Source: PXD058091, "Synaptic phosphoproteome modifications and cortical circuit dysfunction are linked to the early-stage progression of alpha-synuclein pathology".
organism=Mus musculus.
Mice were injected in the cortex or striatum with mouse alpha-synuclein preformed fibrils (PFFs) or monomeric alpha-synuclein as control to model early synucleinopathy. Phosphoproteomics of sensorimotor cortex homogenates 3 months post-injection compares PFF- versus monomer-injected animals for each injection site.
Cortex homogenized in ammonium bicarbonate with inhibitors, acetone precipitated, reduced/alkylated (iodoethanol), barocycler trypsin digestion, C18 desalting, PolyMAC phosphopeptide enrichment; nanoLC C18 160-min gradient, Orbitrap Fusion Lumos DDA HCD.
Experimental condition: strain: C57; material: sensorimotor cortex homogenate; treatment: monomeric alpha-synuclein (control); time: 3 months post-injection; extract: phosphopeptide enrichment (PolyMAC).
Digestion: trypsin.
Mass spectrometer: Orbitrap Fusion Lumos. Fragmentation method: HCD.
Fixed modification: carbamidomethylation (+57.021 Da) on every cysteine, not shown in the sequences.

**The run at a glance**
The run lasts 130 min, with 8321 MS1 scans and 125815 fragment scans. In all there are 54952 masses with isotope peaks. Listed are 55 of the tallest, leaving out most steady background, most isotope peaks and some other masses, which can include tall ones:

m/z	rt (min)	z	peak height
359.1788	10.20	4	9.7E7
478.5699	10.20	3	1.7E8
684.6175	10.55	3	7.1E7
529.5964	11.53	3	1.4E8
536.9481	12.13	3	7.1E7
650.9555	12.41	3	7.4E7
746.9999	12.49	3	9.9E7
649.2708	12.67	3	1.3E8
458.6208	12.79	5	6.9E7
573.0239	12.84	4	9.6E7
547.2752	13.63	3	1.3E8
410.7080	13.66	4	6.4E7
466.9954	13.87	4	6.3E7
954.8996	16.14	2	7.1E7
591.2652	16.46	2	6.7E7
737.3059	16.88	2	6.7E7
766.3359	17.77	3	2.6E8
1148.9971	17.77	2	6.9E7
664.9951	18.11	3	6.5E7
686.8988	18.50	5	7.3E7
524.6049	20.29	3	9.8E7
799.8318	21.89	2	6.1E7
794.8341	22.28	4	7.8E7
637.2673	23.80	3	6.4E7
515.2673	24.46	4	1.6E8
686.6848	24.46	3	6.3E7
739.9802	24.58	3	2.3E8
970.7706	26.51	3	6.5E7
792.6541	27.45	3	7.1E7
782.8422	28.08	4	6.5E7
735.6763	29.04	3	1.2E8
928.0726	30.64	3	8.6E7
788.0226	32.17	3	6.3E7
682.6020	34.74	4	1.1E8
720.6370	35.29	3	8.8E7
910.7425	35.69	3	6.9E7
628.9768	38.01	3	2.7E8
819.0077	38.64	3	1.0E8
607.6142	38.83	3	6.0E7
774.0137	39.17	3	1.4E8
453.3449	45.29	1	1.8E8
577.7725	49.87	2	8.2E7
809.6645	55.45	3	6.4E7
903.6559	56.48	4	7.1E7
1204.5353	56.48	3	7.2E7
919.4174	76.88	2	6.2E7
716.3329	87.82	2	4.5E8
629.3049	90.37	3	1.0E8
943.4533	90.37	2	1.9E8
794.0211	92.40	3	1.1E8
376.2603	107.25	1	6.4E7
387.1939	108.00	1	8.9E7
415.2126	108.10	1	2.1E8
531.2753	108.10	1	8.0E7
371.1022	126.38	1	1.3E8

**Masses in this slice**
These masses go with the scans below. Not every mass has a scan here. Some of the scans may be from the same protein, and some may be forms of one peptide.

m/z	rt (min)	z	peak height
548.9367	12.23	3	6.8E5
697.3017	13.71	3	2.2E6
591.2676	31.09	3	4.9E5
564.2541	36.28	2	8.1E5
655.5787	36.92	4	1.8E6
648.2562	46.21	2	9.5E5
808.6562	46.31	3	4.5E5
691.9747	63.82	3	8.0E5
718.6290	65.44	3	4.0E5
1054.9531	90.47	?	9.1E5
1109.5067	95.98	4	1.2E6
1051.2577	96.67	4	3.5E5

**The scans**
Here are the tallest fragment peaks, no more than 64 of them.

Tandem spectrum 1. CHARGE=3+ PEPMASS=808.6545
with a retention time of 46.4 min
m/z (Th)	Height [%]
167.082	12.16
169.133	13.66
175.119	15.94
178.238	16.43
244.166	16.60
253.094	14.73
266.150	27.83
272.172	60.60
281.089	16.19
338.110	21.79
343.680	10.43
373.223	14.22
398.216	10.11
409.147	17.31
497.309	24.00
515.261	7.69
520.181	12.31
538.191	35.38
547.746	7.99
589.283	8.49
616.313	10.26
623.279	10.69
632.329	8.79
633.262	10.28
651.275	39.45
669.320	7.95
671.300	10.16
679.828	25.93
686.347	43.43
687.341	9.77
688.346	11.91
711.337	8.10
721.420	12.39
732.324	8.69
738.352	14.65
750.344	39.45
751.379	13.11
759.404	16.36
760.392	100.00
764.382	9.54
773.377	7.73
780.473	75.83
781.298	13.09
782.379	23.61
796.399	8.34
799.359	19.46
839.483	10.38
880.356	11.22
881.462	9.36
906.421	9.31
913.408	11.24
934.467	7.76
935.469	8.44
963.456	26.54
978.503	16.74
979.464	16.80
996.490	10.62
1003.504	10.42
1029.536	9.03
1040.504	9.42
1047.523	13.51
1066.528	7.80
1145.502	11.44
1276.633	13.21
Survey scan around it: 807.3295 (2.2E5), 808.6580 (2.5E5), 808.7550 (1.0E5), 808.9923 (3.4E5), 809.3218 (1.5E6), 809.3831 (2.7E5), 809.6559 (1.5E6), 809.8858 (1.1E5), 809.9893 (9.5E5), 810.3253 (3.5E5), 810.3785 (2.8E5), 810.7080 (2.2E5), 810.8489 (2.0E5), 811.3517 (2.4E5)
Peak assignments: 175.12 y1; 343.68 y6++; 373.22 y3; 589.28 y5; 669.32 y6-NH3; 679.83 y13-H3PO4++; 686.35 y6; 906.42 y8; 963.46 y9
Peptide matches: {"SCDELS(ph)PVS(ph)PTQGGYPSEPTR": "35%", "S(ph)CDELSPVS(ph)PTQGGYPSEPTR": "30%", "S(ph)CDELS(ph)PVSPTQGGYPSEPTR": "10%", "SCDELS(ph)PVSPT(ph)QGGYPSEPTR": "5%", "other": "20%"}
The site of the modification is ambiguous.

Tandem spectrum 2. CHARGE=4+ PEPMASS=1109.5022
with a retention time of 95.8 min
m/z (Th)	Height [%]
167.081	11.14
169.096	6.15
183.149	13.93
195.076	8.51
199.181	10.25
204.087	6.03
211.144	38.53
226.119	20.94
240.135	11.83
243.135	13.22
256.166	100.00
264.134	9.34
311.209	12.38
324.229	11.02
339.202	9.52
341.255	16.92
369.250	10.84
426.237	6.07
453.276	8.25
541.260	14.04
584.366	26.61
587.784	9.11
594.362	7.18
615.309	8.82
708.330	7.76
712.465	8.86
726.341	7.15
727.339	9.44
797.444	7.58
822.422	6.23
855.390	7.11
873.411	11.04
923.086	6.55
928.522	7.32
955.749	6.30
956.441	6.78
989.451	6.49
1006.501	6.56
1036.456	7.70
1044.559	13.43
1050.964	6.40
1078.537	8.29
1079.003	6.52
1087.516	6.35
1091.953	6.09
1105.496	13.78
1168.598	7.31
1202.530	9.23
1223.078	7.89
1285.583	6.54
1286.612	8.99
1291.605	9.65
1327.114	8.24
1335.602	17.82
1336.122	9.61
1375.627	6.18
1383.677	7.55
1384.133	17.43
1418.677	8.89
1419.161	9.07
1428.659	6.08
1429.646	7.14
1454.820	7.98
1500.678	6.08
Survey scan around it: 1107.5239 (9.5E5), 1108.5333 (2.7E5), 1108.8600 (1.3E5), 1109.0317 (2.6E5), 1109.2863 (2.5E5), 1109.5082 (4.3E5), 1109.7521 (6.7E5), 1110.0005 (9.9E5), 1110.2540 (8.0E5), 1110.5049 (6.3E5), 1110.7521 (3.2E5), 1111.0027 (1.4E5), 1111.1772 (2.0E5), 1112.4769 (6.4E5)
Peak assignments: 226.12 int PAG; 243.14 y2-H2O; 256.17 b3; 324.23 int LIP; 339.20 int IPAG; 341.26 a4; 369.25 b4; 426.24 int PAGLS; 541.26 int PAGLSD; 584.37 y5; 594.36 b7; 712.47 y6; 923.09 y24+++; 928.52 y8; 1006.50 y17-H2O++; 1078.54 y19-H2O++; 1079.00 y19-NH3++; 1087.52 y19++; 1168.60 y10-NH3; 1286.61 y23-H3PO4++; 1335.60 y23++; 1384.13 y24++
Peptide matches: {"AALIPAGLSDGQFYS(ph)PPES(ph)EAGSEEEAEEKQESEKPLLEL": "15%", "AALIPAGLS(ph)DGQFYS(ph)PPESEAGSEEEAEEKQESEKPLLEL": "15%", "AALIPAGLS(ph)DGQFYSPPES(ph)EAGSEEEAEEKQESEKPLLEL": "10%", "other": "60%"}
The site of the modification is ambiguous.

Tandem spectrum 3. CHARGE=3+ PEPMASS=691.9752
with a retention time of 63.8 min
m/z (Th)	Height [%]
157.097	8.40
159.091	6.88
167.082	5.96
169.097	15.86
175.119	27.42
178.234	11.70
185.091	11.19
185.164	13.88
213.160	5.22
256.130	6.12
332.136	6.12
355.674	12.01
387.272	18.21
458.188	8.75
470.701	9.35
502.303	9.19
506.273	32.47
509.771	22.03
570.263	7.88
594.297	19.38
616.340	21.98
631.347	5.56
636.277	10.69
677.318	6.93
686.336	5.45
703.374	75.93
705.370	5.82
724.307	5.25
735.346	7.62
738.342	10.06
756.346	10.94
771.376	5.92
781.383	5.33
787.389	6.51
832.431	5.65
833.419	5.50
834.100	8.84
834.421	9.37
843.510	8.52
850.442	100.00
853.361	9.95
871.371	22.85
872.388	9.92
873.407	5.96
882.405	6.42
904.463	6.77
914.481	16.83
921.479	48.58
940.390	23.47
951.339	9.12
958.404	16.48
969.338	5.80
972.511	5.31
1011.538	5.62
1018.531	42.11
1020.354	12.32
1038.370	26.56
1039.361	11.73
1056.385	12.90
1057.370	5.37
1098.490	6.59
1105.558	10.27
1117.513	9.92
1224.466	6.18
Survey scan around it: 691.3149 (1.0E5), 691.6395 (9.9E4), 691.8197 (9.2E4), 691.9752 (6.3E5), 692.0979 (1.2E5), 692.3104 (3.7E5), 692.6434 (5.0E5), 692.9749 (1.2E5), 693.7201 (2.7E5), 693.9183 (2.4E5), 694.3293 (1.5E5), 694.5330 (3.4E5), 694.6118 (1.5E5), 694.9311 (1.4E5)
Peak assignments: 157.10 int SP-CO; 159.09 immonium W; 167.08 int SP-H2O; 169.10 int PA; 175.12 y1; 185.09 int SP; 185.16 int VI-CO; 213.16 int VI; 256.13 int SPA; 387.27 y3; 502.30 y4; 509.77 y9++; 570.26 b5-H3PO4; 616.34 y5; 703.37 y6; 738.34 y13-H3PO4++; 756.35 b6-H3PO4; 832.43 y7-H2O; 833.42 y7-NH3; 850.44 y7; 871.37 b7-H3PO4; 904.46 y8-NH3; 921.48 y8; 951.34 b7-H2O; 958.40 b8-H3PO4; 969.34 b7; 1018.53 y9; 1038.37 b8-H2O; 1039.36 b8-NH3; 1056.39 b8; 1105.56 y10; 1224.47 b10
Peptide matches: {"ETRNS(ph)WDSPAFSNDVIR": "75%", "ET(ph)RNSWDSPAFSNDVIR": "25%"}
The site of the modification is ambiguous.

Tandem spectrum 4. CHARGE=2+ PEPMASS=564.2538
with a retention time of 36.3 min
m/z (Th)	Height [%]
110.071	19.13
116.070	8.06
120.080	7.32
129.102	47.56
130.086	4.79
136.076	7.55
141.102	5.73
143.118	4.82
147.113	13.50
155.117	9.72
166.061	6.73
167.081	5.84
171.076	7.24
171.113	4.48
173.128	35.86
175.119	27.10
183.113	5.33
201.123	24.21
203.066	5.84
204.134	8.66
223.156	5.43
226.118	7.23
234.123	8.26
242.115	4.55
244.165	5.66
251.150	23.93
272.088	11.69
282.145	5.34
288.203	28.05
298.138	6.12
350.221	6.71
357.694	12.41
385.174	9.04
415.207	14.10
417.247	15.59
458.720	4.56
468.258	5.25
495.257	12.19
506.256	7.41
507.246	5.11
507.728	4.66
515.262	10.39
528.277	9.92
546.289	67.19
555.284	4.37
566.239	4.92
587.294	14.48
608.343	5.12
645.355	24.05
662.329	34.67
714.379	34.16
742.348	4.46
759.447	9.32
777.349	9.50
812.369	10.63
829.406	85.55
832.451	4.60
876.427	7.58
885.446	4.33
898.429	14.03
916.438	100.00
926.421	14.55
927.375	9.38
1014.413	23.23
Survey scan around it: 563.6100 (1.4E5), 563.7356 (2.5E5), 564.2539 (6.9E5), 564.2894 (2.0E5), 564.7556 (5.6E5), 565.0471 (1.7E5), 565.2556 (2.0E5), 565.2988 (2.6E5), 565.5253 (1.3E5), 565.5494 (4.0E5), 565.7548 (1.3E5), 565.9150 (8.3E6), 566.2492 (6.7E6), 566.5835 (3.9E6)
Peak assignments: 173.13 a2; 175.12 y1; 183.11 b2-H2O; 201.12 b2; 203.07 int SD; 288.20 y2; 298.14 b3-H2O; 357.69 y6-H3PO4++; 385.17 b4-H3PO4; 415.21 y7-H3PO4++; 417.25 y3; 458.72 y8-H3PO4++; 515.26 prec-H3PO4++; 528.28 y4-H2O; 546.29 y4; 645.36 y5; 714.38 y6-H3PO4; 829.41 y7-H3PO4; 916.44 y8-H3PO4; 927.38 y7; 1014.41 y8
Peptide matches: {"LSDS(ph)VEELR": "99%"}

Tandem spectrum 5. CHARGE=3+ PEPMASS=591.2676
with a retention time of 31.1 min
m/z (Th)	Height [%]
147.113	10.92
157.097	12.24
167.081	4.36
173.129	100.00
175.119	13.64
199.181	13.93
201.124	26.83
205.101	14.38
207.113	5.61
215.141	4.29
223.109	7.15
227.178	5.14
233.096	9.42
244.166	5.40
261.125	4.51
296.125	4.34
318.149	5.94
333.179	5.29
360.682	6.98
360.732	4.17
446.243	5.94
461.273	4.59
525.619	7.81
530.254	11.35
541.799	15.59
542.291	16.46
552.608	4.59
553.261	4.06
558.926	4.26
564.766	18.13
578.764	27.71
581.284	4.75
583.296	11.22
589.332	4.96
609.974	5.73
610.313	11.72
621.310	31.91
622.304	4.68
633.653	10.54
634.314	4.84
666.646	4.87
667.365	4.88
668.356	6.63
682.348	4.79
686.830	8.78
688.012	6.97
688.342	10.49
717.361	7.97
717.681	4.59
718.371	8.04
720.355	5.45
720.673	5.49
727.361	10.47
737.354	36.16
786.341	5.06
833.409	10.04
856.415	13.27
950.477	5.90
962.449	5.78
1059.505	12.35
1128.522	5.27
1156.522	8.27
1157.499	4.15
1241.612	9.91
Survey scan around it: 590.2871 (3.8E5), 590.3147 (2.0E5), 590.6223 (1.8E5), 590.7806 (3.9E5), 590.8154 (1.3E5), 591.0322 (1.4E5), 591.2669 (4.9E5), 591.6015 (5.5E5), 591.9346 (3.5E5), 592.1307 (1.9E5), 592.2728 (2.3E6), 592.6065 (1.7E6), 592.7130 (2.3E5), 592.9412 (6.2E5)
Peak assignments: 147.11 y1; 173.13 a2; 201.12 b2; 205.10 int TM-CO; 233.10 int TM; 333.18 y3; 461.27 y4; 530.25 y9++; 564.77 y10-H3PO4++; 589.33 y5; 621.31 y11-H3PO4++; 686.83 y12-H3PO4++; 718.37 y6; 737.35 y13-H3PO4++; 786.34 y13++; 833.41 y7; 962.45 y8; 1059.51 y9; 1128.52 y10-H3PO4; 1241.61 y11-H3PO4
Peptide matches: {"TVTMIS(ph)PEDEQKGEK": "99%"}

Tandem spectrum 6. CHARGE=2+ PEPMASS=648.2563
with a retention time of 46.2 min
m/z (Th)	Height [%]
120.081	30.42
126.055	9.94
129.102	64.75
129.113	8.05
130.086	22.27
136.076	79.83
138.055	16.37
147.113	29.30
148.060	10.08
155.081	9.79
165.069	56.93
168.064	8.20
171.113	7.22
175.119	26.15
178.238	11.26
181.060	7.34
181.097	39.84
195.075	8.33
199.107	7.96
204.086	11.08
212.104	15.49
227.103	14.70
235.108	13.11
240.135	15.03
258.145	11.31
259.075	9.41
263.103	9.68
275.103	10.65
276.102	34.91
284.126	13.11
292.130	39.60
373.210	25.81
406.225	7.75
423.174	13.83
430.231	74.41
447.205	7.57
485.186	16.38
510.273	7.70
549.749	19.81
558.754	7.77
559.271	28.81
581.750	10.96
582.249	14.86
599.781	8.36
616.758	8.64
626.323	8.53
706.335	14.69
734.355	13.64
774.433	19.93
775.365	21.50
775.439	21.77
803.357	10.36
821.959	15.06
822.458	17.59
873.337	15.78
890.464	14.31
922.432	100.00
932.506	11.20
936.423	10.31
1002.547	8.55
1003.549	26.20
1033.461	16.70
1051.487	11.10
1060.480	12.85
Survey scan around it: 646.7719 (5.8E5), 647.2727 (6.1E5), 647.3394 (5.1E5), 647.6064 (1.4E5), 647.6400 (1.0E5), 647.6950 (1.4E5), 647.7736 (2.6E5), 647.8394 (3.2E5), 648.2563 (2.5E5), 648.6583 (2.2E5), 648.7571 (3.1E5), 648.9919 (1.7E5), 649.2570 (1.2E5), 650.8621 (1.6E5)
Peak assignments: 120.08 immonium F; 129.10 y1-H2O; 130.09 y1-NH3; 147.11 y1; 212.10 b2-CH4SO; 258.15 y2-H2O; 259.08 b2-NH3; 276.10 b2; 284.13 int EGP; 373.21 y3; 423.17 b3; 430.23 y4; 559.27 y5; 706.34 y6; 775.37 y7-H3PO4; 873.34 y7; 922.43 y8-H3PO4
Peptide matches: {"M(ox)QFS(ph)FEGPEK": "99%"}

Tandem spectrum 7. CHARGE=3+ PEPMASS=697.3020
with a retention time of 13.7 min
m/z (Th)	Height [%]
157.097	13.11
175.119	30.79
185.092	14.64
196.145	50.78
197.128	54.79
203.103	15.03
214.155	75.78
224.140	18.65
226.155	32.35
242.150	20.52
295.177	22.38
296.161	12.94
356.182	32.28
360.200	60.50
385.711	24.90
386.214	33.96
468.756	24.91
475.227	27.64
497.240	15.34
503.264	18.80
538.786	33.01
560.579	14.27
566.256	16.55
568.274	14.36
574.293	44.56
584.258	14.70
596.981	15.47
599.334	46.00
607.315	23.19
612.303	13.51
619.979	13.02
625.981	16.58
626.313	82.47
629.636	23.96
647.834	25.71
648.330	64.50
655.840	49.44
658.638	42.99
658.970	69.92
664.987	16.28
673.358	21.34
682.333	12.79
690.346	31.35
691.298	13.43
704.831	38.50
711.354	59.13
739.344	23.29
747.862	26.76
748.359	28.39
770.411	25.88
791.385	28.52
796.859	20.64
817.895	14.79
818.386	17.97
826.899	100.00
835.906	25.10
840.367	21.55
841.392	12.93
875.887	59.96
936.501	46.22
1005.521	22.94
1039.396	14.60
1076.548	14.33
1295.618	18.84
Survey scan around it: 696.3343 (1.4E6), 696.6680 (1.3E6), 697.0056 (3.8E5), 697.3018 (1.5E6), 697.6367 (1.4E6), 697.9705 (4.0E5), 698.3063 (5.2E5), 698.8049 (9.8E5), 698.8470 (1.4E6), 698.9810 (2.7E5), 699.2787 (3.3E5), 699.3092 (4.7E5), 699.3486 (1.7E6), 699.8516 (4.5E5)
Peak assignments: 175.12 y1; 214.16 a2; 224.14 b2-H2O; 226.16 int PK; 242.15 b2; 295.18 b3-H2O; 296.16 b3-NH3; 356.18 y6++; 360.20 y3; 468.76 y8++; 475.23 y4; 497.24 b5-H2O; 503.26 y9-H3PO4++; 538.79 y10-H3PO4++; 574.29 y5; 607.32 y11-H3PO4++; 655.84 y12-H3PO4++; 691.30 prec-H2O+++; 704.83 y12++; 711.35 y6; 739.34 y13-H3PO4++; 796.86 y14-H3PO4++; 818.39 b8-H3PO4; 840.37 y15-H3PO4++; 875.89 y16-H3PO4++; 936.50 y8; 1005.52 y9-H3PO4
Peptide matches: {"QIASDS(ph)PHAS(ph)PKHVDANR": "98%"}

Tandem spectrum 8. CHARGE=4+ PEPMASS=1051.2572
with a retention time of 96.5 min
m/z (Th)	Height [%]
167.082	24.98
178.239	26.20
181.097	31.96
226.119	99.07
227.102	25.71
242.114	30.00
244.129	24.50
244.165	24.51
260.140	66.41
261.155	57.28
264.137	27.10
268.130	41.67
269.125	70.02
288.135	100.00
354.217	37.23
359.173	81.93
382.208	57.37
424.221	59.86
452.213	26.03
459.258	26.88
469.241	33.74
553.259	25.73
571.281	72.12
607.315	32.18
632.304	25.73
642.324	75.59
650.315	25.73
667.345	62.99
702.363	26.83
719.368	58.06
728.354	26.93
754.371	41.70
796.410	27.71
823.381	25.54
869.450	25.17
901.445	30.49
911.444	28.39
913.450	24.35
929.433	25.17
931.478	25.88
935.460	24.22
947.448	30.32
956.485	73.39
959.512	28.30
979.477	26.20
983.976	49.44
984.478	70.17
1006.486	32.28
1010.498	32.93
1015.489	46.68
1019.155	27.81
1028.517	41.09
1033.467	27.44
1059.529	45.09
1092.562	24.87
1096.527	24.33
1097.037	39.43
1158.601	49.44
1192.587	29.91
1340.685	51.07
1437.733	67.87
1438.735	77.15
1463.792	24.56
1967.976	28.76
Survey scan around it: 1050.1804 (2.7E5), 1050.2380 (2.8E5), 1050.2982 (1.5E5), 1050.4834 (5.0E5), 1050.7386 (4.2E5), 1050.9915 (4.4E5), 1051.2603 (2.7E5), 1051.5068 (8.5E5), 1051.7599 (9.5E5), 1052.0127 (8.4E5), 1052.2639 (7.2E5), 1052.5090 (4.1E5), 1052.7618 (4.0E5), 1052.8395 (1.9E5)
Peak assignments: 242.11 int SPG; 244.13 y2-NH3; 260.14 a2; 261.16 y2; 269.13 int PGN; 288.14 b2; 359.17 b3; 382.21 int PGNL; 424.22 y3; 452.21 int PQPE; 571.28 y4; 632.30 b6; 642.32 y5; 719.37 y13++; 869.45 y7; 929.43 b9-H2O; 935.46 y17-H3PO4++; 947.45 b9; 956.49 y8; 979.48 y37++++; 983.98 y18-H3PO4++; 984.48 y18-H3PO4++ M+1; 1028.52 b10-H2O; 1096.53 y20-H3PO4++; 1097.04 y20-H3PO4++ M+1; 1340.69 y12; 1437.73 y13; 1438.74 y13 M+1
Peptide matches: {"TWAVSSVDTVLSPTSPGNLPQPESFS(ph)PPSSISNIAFYNK": "45%", "TWAVSSVDTVLSPTSPGNLPQPES(ph)FSPPSSISNIAFYNK": "35%", "TWAVSSVDTVLS(ph)PTSPGNLPQPESFSPPSSISNIAFYNK": "5%", "other": "15%"}
The site of the modification is ambiguous.

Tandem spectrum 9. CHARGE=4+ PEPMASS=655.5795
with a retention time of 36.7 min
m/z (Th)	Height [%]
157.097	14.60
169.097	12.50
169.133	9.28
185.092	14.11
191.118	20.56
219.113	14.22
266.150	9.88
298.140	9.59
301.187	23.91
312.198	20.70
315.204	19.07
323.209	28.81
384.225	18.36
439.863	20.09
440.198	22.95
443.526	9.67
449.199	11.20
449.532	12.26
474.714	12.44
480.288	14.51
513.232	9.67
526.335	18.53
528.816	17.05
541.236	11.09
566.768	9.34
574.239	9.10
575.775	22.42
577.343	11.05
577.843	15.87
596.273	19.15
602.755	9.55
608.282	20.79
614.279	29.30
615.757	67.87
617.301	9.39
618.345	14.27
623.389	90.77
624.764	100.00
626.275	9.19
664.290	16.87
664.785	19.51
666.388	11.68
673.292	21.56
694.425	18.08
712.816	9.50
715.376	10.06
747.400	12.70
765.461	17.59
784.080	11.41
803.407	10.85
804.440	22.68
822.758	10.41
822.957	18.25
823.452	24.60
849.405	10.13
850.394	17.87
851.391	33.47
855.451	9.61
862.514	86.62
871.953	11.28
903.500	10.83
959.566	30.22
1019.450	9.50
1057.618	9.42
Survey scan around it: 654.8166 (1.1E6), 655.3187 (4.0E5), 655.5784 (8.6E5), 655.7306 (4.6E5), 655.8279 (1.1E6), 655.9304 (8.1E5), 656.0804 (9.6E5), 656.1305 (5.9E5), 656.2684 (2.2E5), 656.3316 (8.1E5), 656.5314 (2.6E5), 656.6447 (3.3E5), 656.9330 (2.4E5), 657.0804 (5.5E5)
Peak assignments: 191.12 a2; 219.11 b2; 266.15 int APP; 298.14 int PAE; 301.19 y3; 312.20 y6++; 323.21 int PPK; 480.29 y10++; 526.34 y5; 528.82 y11++; 577.34 y12++; 623.39 y6; 694.43 y7; 765.46 y8; 862.51 y9; 959.57 y10
Peptide matches: {"FAPPAESGS(ph)PSKETPPPPAAPPKPGK": "45%", "FAPPAESGSPSKET(ph)PPPPAAPPKPGK": "25%", "FAPPAESGSPS(ph)KETPPPPAAPPKPGK": "10%", "FAPPAES(ph)GSPSKETPPPPAAPPKPGK": "10%"}
The site of the modification is ambiguous.

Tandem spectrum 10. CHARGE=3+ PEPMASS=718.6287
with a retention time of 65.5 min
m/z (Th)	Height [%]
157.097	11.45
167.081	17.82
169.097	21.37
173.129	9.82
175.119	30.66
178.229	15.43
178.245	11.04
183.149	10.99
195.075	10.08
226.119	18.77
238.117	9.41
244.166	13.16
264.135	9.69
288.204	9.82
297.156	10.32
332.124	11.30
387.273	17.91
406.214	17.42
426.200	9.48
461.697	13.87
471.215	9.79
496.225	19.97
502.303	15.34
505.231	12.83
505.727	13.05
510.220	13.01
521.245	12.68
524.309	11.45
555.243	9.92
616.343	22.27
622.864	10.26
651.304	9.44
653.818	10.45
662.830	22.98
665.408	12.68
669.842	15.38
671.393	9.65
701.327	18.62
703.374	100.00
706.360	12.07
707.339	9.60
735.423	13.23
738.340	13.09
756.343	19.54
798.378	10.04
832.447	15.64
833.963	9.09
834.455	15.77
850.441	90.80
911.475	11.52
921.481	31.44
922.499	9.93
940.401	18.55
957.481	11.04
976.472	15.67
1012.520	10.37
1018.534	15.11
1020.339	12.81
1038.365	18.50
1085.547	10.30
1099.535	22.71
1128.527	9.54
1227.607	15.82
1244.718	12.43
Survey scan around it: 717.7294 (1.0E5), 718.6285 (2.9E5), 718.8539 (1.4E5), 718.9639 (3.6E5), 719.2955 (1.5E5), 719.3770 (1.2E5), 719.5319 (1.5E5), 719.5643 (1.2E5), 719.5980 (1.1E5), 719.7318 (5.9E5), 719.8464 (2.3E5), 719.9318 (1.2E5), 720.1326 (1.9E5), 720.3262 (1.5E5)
Peak assignments: 175.12 y1; 288.20 y2; 387.27 y3; 502.30 y4; 616.34 y5; 703.37 y6; 756.34 b6-H3PO4; 850.44 y7; 921.48 y8; 1018.53 y9; 1038.37 b8-H3PO4
Peptide matches: {"ETRNS(ph)WDS(ph)PAFSNDVIR": "70%", "ET(ph)RNSWDS(ph)PAFSNDVIR": "30%"}
The site of the modification is ambiguous.

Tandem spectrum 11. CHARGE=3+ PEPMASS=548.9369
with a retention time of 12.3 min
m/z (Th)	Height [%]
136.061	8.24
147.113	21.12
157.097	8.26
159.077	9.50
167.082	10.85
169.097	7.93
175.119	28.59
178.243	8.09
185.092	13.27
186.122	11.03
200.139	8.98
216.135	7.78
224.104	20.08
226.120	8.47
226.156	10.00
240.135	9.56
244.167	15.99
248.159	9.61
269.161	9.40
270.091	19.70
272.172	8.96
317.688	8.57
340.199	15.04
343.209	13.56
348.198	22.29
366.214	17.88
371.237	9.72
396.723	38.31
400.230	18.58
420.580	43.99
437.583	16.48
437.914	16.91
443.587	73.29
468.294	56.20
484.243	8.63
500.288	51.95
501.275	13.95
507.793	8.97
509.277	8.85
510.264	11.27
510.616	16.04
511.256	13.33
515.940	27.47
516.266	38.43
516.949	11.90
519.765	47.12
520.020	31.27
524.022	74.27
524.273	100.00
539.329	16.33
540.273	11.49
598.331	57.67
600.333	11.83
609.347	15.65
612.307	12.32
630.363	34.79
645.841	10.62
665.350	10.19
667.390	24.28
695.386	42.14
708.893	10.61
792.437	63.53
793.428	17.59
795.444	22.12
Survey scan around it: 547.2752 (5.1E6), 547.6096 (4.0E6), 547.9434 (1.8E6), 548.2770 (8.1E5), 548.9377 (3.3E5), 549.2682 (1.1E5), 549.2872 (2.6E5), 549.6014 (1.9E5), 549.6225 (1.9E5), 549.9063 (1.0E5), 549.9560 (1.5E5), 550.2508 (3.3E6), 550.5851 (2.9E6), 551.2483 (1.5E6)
Peak assignments: 175.12 y1; 340.20 int PGGK; 348.20 y6++; 396.72 y7++; 400.23 y3; 420.58 y12+++; 468.29 int PGGKK; 501.28 y4; 598.33 y5; 630.36 y12++; 695.39 y6; 792.44 y7
Peptide matches: {"MSS(ph)PGGKKPPPTPQR": "70%", "MS(ph)SPGGKKPPPTPQR": "30%"}
The site of the modification is ambiguous.

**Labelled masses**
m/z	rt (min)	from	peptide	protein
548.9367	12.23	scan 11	MSS(ph)PGGKKPPPTPQR (site uncertain)	Raph1
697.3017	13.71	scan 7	QIASDS(ph)PHAS(ph)PKHVDANR	Tanc2
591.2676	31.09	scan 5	TVTMIS(ph)PEDEQKGEK	Kiaa0513
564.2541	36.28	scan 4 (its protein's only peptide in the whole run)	LSDS(ph)VEELR	Tomm34 (rests on one peptide)
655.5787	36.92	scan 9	FAPPAESGS(ph)PSKETPPPPAAPPKPGK (site uncertain)	Raph1
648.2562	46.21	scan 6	M(ox)QFS(ph)FEGPEK	Iqsec1
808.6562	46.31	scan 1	SCDELS(ph)PVS(ph)PTQGGYPSEPTR (only a guess)	Tanc2, if the peptide is right
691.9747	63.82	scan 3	ETRNS(ph)WDSPAFSNDVIR (site uncertain)	Iqsec1
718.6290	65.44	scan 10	ETRNS(ph)WDS(ph)PAFSNDVIR (site uncertain)	Iqsec1
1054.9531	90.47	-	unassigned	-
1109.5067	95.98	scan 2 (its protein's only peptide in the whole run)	AALIPAGLSDGQFYS(ph)PPES(ph)EAGSEEEAEEKQESEKPLLEL (only a guess)	Stard3nl, if the peptide is right (rests on one peptide)
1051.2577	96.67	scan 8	TWAVSSVDTVLSPTSPGNLPQPESFS(ph)PPSSISNIAFYNK (site uncertain)	Tanc2

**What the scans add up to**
- Scans 3, 6 and 10: 2 peptides of IQ motif and SEC7 domain-containing protein 1 (Iqsec1, Q8R0S2). These scans cover residues 176-185 and 506-522 of its 961 residues.
- Scans 7 and 8: 2 peptides of Protein TANC2 (Tanc2, A2A690). These scans cover residues 395-412 and 1871-1909 of its 1994 residues. Scan 1 may belong here too.
- Scans 9 and 11: 2 peptides of Ras association (RalGDS/AF-6) and pleckstrin homology domains 1 (Raph1, F2Z3U3). These scans cover residues 978-992 and 1019-1044 of its 1266 residues.